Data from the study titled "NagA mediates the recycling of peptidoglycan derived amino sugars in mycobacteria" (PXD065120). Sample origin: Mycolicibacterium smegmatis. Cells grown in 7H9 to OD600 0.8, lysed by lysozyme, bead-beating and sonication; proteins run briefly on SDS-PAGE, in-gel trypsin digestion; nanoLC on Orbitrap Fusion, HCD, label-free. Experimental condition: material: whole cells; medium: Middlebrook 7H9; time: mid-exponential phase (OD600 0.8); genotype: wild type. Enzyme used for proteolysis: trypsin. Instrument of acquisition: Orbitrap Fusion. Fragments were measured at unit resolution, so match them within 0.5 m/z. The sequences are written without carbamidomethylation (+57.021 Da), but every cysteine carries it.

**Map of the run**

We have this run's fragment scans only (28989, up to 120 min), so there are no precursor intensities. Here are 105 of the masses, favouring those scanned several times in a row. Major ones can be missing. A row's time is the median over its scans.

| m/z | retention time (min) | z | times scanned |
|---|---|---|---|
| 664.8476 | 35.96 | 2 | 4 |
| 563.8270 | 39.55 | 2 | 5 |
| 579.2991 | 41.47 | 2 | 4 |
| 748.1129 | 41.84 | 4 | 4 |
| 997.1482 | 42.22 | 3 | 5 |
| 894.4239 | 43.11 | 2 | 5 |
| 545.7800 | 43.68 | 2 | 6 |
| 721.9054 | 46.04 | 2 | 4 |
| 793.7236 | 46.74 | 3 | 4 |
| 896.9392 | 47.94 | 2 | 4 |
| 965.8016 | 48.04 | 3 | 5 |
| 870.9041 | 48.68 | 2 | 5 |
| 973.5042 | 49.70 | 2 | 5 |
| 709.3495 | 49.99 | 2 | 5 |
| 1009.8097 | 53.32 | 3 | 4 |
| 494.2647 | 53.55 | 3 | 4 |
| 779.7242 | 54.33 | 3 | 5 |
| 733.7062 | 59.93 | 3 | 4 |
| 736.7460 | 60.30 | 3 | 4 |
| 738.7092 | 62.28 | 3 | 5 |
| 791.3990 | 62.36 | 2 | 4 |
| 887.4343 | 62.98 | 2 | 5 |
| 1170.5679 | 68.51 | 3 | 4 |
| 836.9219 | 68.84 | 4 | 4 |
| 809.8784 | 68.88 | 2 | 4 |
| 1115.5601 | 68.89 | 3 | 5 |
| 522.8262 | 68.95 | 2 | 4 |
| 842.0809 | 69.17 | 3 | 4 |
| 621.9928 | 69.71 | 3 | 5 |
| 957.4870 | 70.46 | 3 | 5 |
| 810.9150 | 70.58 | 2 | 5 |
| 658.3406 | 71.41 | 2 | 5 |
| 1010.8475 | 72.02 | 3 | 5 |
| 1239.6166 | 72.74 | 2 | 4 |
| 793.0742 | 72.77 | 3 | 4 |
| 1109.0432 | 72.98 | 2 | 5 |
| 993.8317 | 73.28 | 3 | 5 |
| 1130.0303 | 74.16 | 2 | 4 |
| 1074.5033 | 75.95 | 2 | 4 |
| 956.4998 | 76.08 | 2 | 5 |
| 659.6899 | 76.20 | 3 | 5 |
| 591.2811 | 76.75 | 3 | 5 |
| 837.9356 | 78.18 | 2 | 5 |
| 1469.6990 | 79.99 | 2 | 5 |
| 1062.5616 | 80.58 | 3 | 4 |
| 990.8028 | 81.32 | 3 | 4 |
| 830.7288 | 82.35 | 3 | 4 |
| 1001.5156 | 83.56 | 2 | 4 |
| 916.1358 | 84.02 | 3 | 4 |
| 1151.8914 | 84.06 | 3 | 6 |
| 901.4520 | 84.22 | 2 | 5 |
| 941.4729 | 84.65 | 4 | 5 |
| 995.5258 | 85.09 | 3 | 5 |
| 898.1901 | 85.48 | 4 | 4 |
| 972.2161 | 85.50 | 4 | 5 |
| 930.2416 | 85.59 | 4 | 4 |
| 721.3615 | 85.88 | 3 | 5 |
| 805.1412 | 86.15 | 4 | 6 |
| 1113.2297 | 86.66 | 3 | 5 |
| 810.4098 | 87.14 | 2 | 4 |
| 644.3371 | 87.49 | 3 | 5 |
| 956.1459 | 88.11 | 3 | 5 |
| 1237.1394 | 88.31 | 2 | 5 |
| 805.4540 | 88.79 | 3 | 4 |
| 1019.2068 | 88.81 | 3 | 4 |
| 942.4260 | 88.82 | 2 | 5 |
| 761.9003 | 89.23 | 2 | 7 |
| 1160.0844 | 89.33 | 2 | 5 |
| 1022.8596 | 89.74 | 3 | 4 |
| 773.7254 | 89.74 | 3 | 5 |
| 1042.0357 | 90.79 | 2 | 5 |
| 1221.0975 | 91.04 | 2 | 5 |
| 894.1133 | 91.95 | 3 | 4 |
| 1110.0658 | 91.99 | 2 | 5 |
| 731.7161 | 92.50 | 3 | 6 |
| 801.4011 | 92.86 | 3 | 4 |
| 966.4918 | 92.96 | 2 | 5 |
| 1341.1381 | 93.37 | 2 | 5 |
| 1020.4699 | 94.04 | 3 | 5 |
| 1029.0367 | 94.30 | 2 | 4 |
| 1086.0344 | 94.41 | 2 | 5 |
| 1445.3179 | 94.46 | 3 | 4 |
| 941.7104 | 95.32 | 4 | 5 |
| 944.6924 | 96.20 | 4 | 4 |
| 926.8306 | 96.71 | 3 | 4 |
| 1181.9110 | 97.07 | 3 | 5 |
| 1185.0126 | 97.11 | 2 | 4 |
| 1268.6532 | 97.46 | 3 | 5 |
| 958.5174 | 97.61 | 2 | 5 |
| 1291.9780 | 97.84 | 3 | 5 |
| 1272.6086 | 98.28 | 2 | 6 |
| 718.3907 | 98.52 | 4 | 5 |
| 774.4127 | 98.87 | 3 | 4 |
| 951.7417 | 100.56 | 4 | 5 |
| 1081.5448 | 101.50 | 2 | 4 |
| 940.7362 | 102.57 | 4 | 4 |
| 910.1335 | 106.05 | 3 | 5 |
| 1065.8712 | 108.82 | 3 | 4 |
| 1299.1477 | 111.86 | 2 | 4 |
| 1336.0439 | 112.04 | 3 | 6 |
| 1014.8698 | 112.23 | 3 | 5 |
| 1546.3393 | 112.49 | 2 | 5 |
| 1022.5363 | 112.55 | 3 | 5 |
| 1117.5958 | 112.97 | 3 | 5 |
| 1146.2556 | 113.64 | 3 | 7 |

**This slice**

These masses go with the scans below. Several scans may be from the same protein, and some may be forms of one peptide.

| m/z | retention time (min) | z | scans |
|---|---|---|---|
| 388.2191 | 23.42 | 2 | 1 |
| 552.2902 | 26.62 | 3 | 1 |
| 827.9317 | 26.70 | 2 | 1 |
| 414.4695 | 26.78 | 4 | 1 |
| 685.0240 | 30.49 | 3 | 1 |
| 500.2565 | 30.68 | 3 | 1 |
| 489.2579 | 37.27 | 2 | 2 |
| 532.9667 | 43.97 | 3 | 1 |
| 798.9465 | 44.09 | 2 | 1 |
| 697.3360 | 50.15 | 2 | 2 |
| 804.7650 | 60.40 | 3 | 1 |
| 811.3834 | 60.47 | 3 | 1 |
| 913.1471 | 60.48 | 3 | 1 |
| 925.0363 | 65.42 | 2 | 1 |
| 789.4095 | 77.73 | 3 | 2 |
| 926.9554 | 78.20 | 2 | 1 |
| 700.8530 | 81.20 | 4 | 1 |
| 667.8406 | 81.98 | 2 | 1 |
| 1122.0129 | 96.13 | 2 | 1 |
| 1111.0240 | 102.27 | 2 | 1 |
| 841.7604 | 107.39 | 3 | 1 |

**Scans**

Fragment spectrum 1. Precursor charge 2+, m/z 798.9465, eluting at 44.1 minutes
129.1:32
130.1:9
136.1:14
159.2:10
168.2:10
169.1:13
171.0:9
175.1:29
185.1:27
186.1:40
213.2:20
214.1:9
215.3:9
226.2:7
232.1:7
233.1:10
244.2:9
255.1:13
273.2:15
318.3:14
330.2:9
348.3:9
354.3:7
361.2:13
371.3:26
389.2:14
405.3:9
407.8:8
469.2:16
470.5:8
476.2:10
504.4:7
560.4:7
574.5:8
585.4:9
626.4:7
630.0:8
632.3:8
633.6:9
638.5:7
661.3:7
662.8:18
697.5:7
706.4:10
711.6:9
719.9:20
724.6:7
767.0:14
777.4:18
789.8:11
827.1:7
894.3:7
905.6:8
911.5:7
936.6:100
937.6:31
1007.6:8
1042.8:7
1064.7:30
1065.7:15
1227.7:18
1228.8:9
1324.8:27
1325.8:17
Peak labels:
y1: 175.1
y3: 371.3
y4: 470.5
y6: 711.6
y8: 936.6
y9: 1007.6
y9²⁺: 504.4
y10: 1064.7
y11: 1227.7
y12: 1324.8
y13²⁺: 706.4
b2: 186.1
b3: 273.2
b7: 661.3
y3-NH3: 354.3
y13-H2O²⁺: 697.5
b2-H2O: 168.2
b2-NH3: 169.1
b3-H2O: 255.1
Y immonium: 136.1
y8 M+1: 937.6
y10 M+1: 1065.7
y11 M+1: 1228.8
y12 M+1: 1325.8
Proposed sequence: GKSPYGAPQLQVPVR [99%]
Source protein: Histidinol-phosphate aminotransferase (hisC, A0QX82)

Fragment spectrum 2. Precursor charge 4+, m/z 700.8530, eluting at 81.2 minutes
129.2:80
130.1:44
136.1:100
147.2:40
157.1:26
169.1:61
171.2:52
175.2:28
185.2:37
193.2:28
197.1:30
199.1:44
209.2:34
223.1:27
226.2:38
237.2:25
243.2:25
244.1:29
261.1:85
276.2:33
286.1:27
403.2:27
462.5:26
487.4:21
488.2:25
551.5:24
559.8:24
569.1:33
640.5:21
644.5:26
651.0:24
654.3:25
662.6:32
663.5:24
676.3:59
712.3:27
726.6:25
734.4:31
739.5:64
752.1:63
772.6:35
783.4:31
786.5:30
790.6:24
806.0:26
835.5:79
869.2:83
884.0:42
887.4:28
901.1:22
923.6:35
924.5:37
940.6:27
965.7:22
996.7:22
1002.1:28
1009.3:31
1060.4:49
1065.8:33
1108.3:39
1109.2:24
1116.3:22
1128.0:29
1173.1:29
Peak labels:
y1: 147.2
y2: 261.1
y4: 487.4
y7: 786.5
y8: 923.6
y8²⁺: 462.5
y10: 1065.8
y11²⁺: 569.1
y22³⁺: 752.1
b2: 197.1
b4²⁺: 193.2
y1-H2O: 129.2
y2-H2O: 243.2
a2: 169.1
y2-NH3 or y4²⁺: 244.1
Y immonium: 136.1
Proposed sequence: VPTSYPFRDGETDGAAAAAHALDLINK [99%]
Source protein: 4-aminobutyrate aminotransferase (gabT, I7FWM6)

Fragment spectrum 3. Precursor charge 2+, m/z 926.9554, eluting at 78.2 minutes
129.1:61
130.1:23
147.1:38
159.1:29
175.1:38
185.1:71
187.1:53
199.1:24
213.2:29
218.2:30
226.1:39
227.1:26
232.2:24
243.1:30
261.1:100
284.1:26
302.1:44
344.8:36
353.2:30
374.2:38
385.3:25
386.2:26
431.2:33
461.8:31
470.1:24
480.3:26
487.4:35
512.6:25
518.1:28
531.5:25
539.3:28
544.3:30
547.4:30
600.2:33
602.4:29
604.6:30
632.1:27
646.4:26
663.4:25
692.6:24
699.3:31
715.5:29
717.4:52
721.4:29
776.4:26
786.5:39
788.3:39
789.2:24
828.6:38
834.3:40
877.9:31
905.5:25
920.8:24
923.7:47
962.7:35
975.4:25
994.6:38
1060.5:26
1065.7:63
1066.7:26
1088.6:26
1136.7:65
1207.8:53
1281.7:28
Relative to scan 2, this peptide measures about 947.49 Da lighter. Shared peaks include scan 2's y1, y2, y4, y7, y8 and y10.
Peak labels:
y1: 147.1
y2: 261.1
y3: 374.2
y4: 487.4
y5: 602.4
y6: 715.5
y7: 786.5
y8: 923.7
y9: 994.6
y10: 1065.7
y11: 1136.7
y12: 1207.8
y12²⁺: 604.6
y16²⁺: 776.4
b3: 302.1
b5: 518.1
b7: 646.4
b8: 717.4
b9: 788.3
y1-H2O: 129.1
y2-H2O: 243.1
y8-H2O: 905.5
b3-H2O: 284.1
b4-H2O: 385.3
b8-H2O: 699.3
b9 M+1: 789.2
y10 M+1: 1066.7
Proposed sequence: DGETDGAAAAAHALDLINK [99%]
Source protein: 4-aminobutyrate aminotransferase (gabT, I7FWM6)

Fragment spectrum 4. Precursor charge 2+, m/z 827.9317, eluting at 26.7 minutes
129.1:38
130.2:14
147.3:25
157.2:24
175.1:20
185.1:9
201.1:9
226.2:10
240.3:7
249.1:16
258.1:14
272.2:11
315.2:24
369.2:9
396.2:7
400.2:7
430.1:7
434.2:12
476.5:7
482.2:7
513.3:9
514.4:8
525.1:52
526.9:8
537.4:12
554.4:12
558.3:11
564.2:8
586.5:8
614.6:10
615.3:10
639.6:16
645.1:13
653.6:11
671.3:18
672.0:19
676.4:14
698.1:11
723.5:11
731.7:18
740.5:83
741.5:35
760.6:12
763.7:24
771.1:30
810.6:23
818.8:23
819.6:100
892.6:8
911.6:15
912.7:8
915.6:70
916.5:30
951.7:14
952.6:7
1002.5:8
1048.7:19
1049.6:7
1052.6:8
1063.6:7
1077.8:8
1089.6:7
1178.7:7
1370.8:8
Peak labels:
y1: 175.1
y3: 369.2
y6: 740.5
y8: 1002.5
y12: 1370.8
b5: 554.4
b6: 653.6
b8: 915.6
b9: 1052.6
b9²⁺: 526.9
y1-H2O: 157.2
y5-NH3: 586.5
y6-NH3: 723.5
b5-NH3: 537.4
a1: 129.1
p-H2O²⁺: 818.8
y6 M+1: 741.5
b8 M+1: 916.5
Proposed sequence: RQAVVVFDHAYHGR [99%]
Source protein: 4-aminobutyrate aminotransferase (gabT, I7FWM6)

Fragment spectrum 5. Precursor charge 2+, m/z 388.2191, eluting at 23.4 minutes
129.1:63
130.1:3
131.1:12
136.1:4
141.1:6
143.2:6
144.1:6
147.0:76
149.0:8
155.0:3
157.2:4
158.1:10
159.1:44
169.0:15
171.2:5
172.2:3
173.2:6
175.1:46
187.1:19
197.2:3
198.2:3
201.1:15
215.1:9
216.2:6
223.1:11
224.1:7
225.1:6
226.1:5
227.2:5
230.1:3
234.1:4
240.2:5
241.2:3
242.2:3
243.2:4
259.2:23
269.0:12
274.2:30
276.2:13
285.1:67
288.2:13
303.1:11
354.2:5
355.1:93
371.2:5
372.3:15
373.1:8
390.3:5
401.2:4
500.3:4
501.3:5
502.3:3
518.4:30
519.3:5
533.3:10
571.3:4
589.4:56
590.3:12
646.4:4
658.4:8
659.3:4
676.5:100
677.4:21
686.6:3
Peak labels:
y1: 175.1
y2: 276.2
y4: 518.4
y5: 589.4
y6: 676.5
b2: 187.1
y1-H2O: 157.2
y1-NH3: 158.1
y2-NH3: 259.2
y3-NH3: 372.3
y4-NH3: 501.3
y5-H2O: 571.3
y6-H2O: 658.4
b3-H2O: 240.2
a2: 159.1
a3: 230.1
y4 M+1: 519.3
y5 M+1: 590.3
y6 M+1: 677.4
Proposed sequence: VSAELTR [99%]
Source protein: Histidinol-phosphate aminotransferase (hisC, A0QX82)

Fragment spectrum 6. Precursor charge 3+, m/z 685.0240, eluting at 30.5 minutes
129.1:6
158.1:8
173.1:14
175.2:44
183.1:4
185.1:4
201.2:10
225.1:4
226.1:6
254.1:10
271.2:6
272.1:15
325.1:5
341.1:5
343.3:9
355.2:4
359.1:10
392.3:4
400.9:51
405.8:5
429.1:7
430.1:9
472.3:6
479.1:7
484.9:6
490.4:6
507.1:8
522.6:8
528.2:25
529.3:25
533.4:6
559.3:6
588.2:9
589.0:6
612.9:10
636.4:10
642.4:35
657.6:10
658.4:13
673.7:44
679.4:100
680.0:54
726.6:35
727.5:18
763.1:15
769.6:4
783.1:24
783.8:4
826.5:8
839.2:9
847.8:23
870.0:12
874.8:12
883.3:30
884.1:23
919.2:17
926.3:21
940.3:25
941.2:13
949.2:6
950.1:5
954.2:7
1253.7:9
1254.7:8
Peak labels:
y1: 175.2
y3: 359.1
y7²⁺: 400.9
y9²⁺: 507.1
y10²⁺: 588.2
y12³⁺: 490.4
y13³⁺: 528.2
y17³⁺: 642.4
b2: 201.2
b3: 272.1
b4: 343.3
b5: 472.3
b11: 1253.7
b13²⁺: 763.1
b17²⁺: 940.3
y1-NH3: 158.1
y2-NH3: 271.2
y3-H2O: 341.1
y11-H2O²⁺: 657.6
b2-H2O: 183.1
b3-H2O: 254.1
b4-H2O: 325.1
a2: 173.1
b16²⁺ or y15-NH3²⁺: 883.3
p-H2O³⁺: 679.4
b11 M+1: 1254.7
Proposed sequence: EAAAELHRYPDRDAVALR [99%]
Source protein: Histidinol-phosphate aminotransferase (hisC, A0QX82)

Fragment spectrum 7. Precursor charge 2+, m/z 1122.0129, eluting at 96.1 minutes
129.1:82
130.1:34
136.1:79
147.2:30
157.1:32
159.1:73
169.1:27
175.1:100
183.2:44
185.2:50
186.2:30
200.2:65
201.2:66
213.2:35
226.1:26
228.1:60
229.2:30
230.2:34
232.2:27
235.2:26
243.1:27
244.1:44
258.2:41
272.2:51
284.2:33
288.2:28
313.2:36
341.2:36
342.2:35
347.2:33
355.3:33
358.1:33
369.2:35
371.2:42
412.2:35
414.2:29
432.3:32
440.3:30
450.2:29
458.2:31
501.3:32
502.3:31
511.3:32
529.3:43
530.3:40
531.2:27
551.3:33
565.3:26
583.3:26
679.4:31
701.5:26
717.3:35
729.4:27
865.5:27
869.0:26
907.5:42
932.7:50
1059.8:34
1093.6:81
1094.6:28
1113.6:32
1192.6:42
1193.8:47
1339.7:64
Peak labels:
y1: 175.1
y4: 450.2
y5: 551.3
y6: 679.4
y8: 907.5
y10: 1093.6
y11: 1192.6
y12: 1339.7
b2: 347.2
y2-H2O: 228.1
y4-H2O: 432.3
b6-NH3: 717.3
y10 M+1: 1094.6
Proposed sequence: WCTDNGAVFVADEVQTGFAR [90%]
Source protein: 4-aminobutyrate aminotransferase (gabT, I7FWM6)

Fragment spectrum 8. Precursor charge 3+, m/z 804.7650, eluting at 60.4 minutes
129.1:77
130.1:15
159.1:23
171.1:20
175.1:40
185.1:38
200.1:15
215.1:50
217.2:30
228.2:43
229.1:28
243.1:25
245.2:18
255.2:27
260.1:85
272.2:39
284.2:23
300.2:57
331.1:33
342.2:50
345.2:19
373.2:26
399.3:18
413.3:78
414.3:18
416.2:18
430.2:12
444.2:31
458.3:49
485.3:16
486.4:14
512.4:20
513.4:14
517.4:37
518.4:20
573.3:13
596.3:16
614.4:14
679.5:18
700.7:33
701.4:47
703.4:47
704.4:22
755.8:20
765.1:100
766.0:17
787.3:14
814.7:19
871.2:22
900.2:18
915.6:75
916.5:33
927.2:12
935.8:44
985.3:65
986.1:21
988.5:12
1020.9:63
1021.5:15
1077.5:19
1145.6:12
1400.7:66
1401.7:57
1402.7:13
Peak labels:
y1: 175.1
y4: 517.4
y6: 703.4
y8: 915.6
y8²⁺: 458.3
y10: 1145.6
y10²⁺: 573.3
y13: 1400.7
y13²⁺: 700.7
y14²⁺: 765.1
y15²⁺: 814.7
y16²⁺: 871.2
y17²⁺: 935.8
y18²⁺: 985.3
y19²⁺: 1020.9
y20²⁺: 1077.5
b2: 129.1
b3: 260.1
b4: 373.2
b5: 444.2
y5-H2O: 614.4
a4: 345.2
y6 M+1: 704.4
y8 M+1: 916.5
y13 M+1: 1401.7
Proposed sequence: GAMIAVELVKPGTTEPDADLTKR [99%]
Source protein: 4-aminobutyrate aminotransferase (gabT, I7FWM6)

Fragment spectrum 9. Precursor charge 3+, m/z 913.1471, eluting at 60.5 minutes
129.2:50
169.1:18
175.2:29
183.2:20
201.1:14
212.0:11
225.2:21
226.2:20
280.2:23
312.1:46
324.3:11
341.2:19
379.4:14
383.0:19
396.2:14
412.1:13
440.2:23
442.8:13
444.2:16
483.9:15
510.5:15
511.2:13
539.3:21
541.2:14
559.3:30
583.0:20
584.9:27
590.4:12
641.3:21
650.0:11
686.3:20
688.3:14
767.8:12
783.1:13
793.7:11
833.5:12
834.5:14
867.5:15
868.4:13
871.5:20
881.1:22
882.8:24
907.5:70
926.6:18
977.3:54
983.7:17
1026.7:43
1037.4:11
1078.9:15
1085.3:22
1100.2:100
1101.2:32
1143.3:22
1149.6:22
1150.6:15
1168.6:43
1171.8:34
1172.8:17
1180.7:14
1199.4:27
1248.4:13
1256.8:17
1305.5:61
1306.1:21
Peak labels:
y1: 175.2
y3: 444.2
y4: 559.3
y4²⁺: 280.2
y8: 983.7
y16²⁺: 882.8
y17²⁺: 926.6
y18²⁺: 977.3
y19²⁺: 1026.7
y20²⁺: 1100.2
y21²⁺: 1149.6
y22²⁺: 1199.4
y23²⁺: 1256.8
y24²⁺: 1305.5
b3: 341.2
b4: 440.2
b5: 539.3
b6: 686.3
b12²⁺: 650.0
y4-H2O: 541.2
y7-NH3: 867.5
y10-H2O: 1180.7
y15²⁺ or b16²⁺: 834.5
p-H2O³⁺: 907.5
Proposed sequence: KPDVVFVTSPNNPSGQSVPLDDLRR [99%]
Source protein: Histidinol-phosphate aminotransferase (hisC, A0QX82)

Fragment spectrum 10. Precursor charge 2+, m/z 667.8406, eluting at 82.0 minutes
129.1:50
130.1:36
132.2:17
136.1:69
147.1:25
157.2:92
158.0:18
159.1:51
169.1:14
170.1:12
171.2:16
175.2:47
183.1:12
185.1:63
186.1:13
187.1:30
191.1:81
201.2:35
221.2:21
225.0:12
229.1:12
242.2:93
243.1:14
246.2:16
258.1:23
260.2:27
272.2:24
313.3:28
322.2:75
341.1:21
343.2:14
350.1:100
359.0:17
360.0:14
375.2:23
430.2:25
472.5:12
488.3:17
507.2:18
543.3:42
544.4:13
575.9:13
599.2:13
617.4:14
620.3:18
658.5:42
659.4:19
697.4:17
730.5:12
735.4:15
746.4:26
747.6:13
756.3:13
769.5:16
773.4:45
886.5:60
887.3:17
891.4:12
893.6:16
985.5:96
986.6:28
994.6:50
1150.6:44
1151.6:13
Peak labels:
y1: 175.2
y2: 246.2
y3: 343.2
y4: 430.2
y5: 543.3
y5²⁺: 272.2
y6: 658.5
y7: 773.4
y8: 886.5
y9: 985.5
b2: 350.1
y1-H2O: 157.2
a2: 322.2
W immonium: 159.1
y6 M+1: 659.4
y9 M+1: 986.6
Proposed sequence: YWVIDDISPAR [99%]
Source protein: Thiopurine S-methyltransferase (Tpmt) superfamily protein (MSMEG_2539, A0QVD8)

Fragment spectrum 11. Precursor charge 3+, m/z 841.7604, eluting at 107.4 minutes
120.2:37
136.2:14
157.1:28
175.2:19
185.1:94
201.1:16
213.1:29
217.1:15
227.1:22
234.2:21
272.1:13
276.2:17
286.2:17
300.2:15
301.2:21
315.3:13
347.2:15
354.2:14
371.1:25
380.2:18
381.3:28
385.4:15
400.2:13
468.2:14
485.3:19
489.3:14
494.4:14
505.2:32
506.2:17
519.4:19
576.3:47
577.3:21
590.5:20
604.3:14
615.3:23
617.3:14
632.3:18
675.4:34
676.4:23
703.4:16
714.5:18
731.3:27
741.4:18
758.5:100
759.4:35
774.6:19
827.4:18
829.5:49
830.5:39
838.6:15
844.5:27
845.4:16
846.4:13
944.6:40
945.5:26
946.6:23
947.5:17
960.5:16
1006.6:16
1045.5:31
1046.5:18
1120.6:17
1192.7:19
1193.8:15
Peak labels:
y1: 175.2
y3: 489.3
y4: 590.5
y6: 758.5
y7: 829.5
y8: 944.6
y9: 1045.5
y10: 1192.7
y11²⁺: 632.3
y18²⁺: 1006.6
b2: 213.1
b8: 844.5
y1-H2O: 157.1
y6-NH3: 741.4
b8-NH3: 827.4
a2: 185.1
F immonium: 120.2
y6 M+1: 759.4
b8 M+1: 845.4
y8 M+1: 945.5
y9 M+1: 1046.5
y10 M+1: 1193.8
Proposed sequence: VIPSDANFVLFGAFTDAPATWQR [99%]
Source protein: Histidinol-phosphate aminotransferase (hisC, A0QX82)

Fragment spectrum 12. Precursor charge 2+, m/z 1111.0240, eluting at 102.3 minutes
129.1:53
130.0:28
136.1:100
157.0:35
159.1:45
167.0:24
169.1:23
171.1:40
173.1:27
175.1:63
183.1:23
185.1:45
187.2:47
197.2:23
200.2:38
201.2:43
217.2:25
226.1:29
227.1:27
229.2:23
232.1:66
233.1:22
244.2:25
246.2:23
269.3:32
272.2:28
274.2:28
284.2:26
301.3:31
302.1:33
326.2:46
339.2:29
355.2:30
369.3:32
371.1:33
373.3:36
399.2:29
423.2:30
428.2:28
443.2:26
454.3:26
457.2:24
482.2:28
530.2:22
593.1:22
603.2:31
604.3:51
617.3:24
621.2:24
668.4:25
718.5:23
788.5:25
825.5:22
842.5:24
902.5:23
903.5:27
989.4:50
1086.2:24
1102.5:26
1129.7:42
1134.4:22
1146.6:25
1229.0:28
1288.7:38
Peak labels:
y1: 175.1
y2: 232.1
y6: 668.4
y8: 902.5
y9: 989.4
y12: 1288.7
b2: 171.1
b3: 272.2
b5: 457.2
y1-H2O: 157.0
b4-NH3: 369.3
a3: 244.2
a6: 530.2
Y immonium: 136.1
Proposed sequence: GLTNATFEVADISSFTGYDGR [99%]
Source protein: Thiopurine S-methyltransferase (Tpmt) superfamily protein (MSMEG_2539, A0QVD8)

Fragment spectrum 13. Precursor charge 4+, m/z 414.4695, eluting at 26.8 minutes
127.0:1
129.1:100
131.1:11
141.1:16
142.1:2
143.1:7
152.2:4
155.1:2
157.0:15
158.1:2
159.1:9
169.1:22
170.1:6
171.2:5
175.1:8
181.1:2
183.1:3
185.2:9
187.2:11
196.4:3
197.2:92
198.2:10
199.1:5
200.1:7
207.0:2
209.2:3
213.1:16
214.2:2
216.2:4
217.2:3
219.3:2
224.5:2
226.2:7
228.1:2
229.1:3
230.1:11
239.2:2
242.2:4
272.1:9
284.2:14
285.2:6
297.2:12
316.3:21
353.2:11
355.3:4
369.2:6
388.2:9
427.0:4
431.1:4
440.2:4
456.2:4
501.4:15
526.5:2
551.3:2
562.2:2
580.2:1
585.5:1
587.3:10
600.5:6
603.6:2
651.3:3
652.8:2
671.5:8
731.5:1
Peak labels:
y1: 175.1
y3: 369.2
y3²⁺: 185.2
y1-H2O: 157.0
a1: 129.1
Proposed sequence: RQAVVVFDHAYHGR [98%]
Source protein: 4-aminobutyrate aminotransferase (gabT, I7FWM6)

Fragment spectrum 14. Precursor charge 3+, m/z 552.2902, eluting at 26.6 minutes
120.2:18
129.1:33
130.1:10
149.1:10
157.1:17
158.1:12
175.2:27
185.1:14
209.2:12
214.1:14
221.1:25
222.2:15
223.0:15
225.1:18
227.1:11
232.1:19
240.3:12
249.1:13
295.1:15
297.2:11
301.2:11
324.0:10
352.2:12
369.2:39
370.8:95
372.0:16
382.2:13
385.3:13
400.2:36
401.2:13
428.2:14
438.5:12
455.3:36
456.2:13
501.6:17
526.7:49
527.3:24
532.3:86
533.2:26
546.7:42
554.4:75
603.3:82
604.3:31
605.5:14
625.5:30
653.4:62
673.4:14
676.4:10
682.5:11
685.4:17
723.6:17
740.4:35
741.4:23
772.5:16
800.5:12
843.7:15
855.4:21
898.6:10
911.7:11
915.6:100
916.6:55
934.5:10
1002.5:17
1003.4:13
The same neutral mass as scan 4, in a different charge state and at about the same time. Recurring here: scan 4's b5, b6, b8, b9²⁺, y1, y3, y6 and y8.
Peak labels:
y1: 175.2
y2: 232.1
y3: 369.2
y3²⁺: 185.1
y4: 532.3
y5: 603.3
y6: 740.4
y6²⁺: 370.8
y7: 855.4
y7²⁺: 428.2
y8: 1002.5
y8²⁺: 501.6
b4: 455.3
b5: 554.4
b6: 653.4
b7: 800.5
b8: 915.6
b9²⁺: 526.7
y2-H2O: 214.1
y3-NH3: 352.2
a1: 129.1
F immonium: 120.2
b4 M+1: 456.2
y4 M+1: 533.2
y5 M+1: 604.3
b8 M+1: 916.6
y8 M+1: 1003.4
Proposed sequence: RQAVVVFDHAYHGR [99%]
Source protein: 4-aminobutyrate aminotransferase (gabT, I7FWM6)

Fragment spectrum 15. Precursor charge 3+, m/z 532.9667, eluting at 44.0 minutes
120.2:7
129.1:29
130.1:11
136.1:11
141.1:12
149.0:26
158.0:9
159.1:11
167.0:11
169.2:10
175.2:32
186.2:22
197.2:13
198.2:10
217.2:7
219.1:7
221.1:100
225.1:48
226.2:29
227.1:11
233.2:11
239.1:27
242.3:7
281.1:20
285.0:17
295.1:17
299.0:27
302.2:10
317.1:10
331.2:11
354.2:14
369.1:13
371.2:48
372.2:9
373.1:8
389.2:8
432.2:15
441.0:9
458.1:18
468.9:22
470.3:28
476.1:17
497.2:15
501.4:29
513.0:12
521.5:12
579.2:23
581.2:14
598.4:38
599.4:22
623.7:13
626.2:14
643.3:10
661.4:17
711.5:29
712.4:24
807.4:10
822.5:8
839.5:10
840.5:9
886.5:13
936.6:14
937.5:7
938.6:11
The same neutral mass as scan 1, at another charge and at about the same time. Recurring here: scan 1's b7, y1, y3, y4, y6 and y8.
Peak labels:
y1: 175.2
y3: 371.2
y4: 470.3
y5: 598.4
y6: 711.5
y7: 839.5
y8: 936.6
y8²⁺: 468.9
b7: 661.4
b7²⁺: 331.2
b9: 886.5
y7-NH3: 822.5
b2-NH3: 169.2
b2 or y3²⁺: 186.2
Y immonium: 136.1
y3 M+1: 372.2
y8 M+1: 937.5
Proposed sequence: GKSPYGAPQLQVPVR [99%]
Source protein: Histidinol-phosphate aminotransferase (hisC, A0QX82)

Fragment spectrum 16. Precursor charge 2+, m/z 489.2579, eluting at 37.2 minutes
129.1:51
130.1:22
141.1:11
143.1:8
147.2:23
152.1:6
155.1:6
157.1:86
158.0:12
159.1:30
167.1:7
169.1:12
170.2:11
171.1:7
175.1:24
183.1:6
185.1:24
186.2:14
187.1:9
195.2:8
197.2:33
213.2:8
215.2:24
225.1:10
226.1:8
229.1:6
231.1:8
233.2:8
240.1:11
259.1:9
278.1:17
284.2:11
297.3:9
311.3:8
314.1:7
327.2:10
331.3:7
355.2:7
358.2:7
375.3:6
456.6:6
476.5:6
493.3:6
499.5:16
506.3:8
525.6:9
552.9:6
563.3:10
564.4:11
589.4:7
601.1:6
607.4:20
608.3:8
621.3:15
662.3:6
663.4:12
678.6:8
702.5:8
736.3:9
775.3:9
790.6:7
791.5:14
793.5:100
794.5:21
Peak labels:
y1: 175.1
y3: 375.3
y4: 506.3
y5: 607.4
y6: 736.3
y7: 793.5
b2: 185.1
y3-NH3: 358.2
y5-H2O: 589.4
b2-H2O: 167.1
a2: 157.1
y7-H2O or a8: 775.3
y5 M+1: 608.3
y7 M+1: 794.5
Proposed sequence: AIGETMLSR [99%]
Source protein: 4-aminobutyrate aminotransferase (gabT, I7FWM6)

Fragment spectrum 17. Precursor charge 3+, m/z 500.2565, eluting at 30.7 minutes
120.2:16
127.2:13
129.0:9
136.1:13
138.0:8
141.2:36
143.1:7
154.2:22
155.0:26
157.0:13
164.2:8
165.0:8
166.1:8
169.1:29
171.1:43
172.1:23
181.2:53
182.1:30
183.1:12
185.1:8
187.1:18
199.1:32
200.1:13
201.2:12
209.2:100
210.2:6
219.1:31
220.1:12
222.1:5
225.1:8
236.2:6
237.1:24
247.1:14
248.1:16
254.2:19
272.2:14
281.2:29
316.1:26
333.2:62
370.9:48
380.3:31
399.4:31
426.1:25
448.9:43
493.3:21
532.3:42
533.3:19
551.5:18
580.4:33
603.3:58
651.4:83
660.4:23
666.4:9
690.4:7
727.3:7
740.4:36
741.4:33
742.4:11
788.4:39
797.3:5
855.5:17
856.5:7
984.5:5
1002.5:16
Against scan 14, the neutral mass is about 156.10 Da lighter. Recurring here: that scan's y3²⁺, y4, y5, y6, y6²⁺, y7 and y8. Moved by the same mass, divided by the ion's charge: scan 14's b9²⁺ to 448.9 (b8²⁺ here).
Peak labels:
y3²⁺: 185.1
y4: 532.3
y5: 603.3
y6: 740.4
y6²⁺: 370.9
y7: 855.5
y8: 1002.5
y9²⁺: 551.5
b7²⁺: 380.3
b8²⁺: 448.9
y8-H2O: 984.5
b3-H2O: 281.2
F immonium: 120.2
Y immonium: 136.1
y4 M+1: 533.3
y7 M+1: 856.5
Proposed sequence: QAVVVFDHAYHGR [99%]
Source protein: 4-aminobutyrate aminotransferase (gabT, I7FWM6)

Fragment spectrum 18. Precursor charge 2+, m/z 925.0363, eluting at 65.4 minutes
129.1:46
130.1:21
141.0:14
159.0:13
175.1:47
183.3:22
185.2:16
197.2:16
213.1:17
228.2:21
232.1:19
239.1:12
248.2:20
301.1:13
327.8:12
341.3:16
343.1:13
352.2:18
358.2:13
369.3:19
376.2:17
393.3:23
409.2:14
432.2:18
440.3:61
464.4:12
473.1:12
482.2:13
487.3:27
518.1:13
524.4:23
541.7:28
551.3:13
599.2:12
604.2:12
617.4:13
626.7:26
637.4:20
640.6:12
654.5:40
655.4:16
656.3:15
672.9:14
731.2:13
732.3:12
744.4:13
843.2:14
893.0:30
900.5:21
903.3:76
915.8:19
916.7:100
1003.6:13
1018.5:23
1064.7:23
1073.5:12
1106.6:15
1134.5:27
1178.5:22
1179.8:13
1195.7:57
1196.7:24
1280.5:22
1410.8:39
Peak labels:
y1: 175.1
y4: 487.3
y6: 744.4
y8²⁺: 473.1
y11: 1195.7
b3: 369.3
b6: 654.5
b10: 1018.5
y2-H2O: 228.2
b3-NH3: 352.2
b5-NH3: 524.4
b6-NH3: 637.4
a1: 129.1
a3: 341.3
b6 M+1: 655.4
y11 M+1: 1196.7
Proposed sequence: RLVTAIPGPISQELQAR [99%]
Source protein: 4-aminobutyrate aminotransferase (gabT, I7FWM6)

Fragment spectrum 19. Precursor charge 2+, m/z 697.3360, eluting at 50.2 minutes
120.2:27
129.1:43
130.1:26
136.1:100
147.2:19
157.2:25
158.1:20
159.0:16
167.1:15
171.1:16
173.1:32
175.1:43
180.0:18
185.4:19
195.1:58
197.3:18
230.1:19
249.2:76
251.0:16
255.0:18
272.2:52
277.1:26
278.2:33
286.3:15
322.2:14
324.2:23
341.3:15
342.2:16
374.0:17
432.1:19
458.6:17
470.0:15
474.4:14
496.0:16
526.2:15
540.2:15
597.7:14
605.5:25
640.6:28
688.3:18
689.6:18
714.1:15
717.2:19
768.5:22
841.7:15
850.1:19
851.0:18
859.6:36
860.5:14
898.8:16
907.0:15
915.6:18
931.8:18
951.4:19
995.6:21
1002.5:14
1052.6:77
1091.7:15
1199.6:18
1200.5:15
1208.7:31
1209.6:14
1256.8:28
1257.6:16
Peak labels:
y1: 175.1
y8: 995.6
y9: 1052.6
y10: 1199.6
y11: 1256.8
b2: 195.1
b3: 342.2
y1-H2O: 157.2
b3-H2O: 324.2
a2: 167.1
p-H2O²⁺: 688.3
F immonium: 120.2
Y immonium: 136.1
y10 M+1: 1200.5
y11 M+1: 1257.6
Proposed sequence: HGFGPFANEVYR [99%]
Source protein: 4-aminobutyrate aminotransferase (gabT, I7FWM6)

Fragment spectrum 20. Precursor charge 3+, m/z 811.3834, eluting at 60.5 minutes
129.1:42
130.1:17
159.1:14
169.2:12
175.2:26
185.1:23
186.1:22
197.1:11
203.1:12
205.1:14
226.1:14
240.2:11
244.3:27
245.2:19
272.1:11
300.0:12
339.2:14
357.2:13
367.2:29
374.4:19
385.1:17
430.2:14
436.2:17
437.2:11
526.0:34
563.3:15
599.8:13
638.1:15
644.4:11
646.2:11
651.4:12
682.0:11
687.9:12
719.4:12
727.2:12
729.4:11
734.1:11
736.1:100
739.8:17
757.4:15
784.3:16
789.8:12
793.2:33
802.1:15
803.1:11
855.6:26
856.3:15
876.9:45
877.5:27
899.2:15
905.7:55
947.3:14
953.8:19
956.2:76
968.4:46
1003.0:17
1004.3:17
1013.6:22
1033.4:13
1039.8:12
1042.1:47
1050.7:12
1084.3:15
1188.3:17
Peak labels:
y1: 175.2
y4: 430.2
y13²⁺: 736.1
y14²⁺: 793.2
y16²⁺: 876.9
y17²⁺: 905.7
y18²⁺: 956.2
y19²⁺: 1013.6
y20²⁺: 1042.1
b2: 203.1
b2-H2O: 185.1
Proposed sequence: TTM[Oxidation]GDTGPANPVTDDELRDVVGR [99%]
Source protein: Thiopurine S-methyltransferase (Tpmt) superfamily protein (MSMEG_2539, A0QVD8)

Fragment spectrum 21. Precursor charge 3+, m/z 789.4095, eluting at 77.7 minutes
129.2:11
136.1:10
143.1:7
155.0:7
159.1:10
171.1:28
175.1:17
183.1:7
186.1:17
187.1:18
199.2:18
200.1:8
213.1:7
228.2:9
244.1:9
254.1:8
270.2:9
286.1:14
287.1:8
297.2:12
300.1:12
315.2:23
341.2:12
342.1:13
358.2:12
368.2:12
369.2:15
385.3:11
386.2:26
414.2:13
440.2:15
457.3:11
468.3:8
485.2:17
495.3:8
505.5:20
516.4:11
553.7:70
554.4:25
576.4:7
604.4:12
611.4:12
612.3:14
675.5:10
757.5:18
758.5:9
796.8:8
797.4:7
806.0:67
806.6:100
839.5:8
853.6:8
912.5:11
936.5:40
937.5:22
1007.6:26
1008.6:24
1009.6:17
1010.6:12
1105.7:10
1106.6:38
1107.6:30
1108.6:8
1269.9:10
Peak labels:
y1: 175.1
y4: 516.4
y7: 839.5
y8: 936.5
y9: 1007.6
y10: 1106.6
y10²⁺: 553.7
y13²⁺: 757.5
y13³⁺: 505.5
y14²⁺: 806.0
b2: 129.2
b4: 315.2
b5: 386.2
b6: 485.2
b10: 853.6
y2-H2O: 270.2
y9-H2O²⁺: 495.3
y14-H2O²⁺: 796.8
b3-NH3: 183.1
b4-H2O: 297.2
b5-H2O: 368.2
a5: 358.2
a6: 457.3
Y immonium: 136.1
y8 M+1: 937.5
y10 M+1: 1107.6
Proposed sequence: AGADAVVATPPFYVAPHADEVIR [99%]
Source protein: Dihydrodipicolinate synthase (MSMEG_0877, A0QQU1)

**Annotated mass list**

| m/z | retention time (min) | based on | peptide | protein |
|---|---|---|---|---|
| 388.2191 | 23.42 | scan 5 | VSAELTR | hisC |
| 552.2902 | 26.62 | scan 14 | RQAVVVFDHAYHGR | gabT |
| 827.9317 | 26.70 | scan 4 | RQAVVVFDHAYHGR | gabT |
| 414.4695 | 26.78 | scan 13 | RQAVVVFDHAYHGR | gabT |
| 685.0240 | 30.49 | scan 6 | EAAAELHRYPDRDAVALR | hisC |
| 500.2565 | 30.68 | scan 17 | QAVVVFDHAYHGR | gabT |
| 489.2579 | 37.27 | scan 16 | AIGETMLSR | gabT |
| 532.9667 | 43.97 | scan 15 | GKSPYGAPQLQVPVR | hisC |
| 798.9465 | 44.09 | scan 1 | GKSPYGAPQLQVPVR | hisC |
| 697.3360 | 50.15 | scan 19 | HGFGPFANEVYR | gabT |
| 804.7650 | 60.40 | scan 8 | GAMIAVELVKPGTTEPDADLTKR | gabT |
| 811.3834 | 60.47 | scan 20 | TTM[Oxidation]GDTGPANPVTDDELRDVVGR | Thiopurine S-methyltransferase (Tpmt) superfamily protein (A0QVD8) |
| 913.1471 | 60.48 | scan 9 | KPDVVFVTSPNNPSGQSVPLDDLRR | hisC |
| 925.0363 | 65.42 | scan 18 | RLVTAIPGPISQELQAR | gabT |
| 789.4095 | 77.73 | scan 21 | AGADAVVATPPFYVAPHADEVIR | Dihydrodipicolinate synthase (A0QQU1) |
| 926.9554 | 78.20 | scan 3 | DGETDGAAAAAHALDLINK | gabT |
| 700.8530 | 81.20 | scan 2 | VPTSYPFRDGETDGAAAAAHALDLINK | gabT |
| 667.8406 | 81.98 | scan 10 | YWVIDDISPAR | Thiopurine S-methyltransferase (Tpmt) superfamily protein (A0QVD8) |
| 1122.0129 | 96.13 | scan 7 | WCTDNGAVFVADEVQTGFAR | gabT |
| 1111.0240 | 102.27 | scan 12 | GLTNATFEVADISSFTGYDGR | Thiopurine S-methyltransferase (Tpmt) superfamily protein (A0QVD8) |
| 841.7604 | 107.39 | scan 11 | VIPSDANFVLFGAFTDAPATWQR | hisC |

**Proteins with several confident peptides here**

- Scans 1, 5, 6, 9, 11 and 15: 5 peptides of Histidinol-phosphate aminotransferase (hisC, A0QX82). These scans cover residues 19-33, 57-74, 163-187, 294-300 and 305-327 of its 379 residues.
- Scans 2, 3, 4, 7, 8, 13, 14, 16, 17, 18 and 19: 9 peptides of 4-aminobutyrate aminotransferase (gabT, I7FWM6). These scans cover residues 16-32, 150-163, 179-217, 252-271, 350-358 and 376-398 of its 448 residues.
- Scans 10, 12 and 20: 3 peptides of Thiopurine S-methyltransferase (Tpmt) superfamily protein (MSMEG_2539, A0QVD8). These scans cover residues 90-110 and 153-186 of its 226 residues.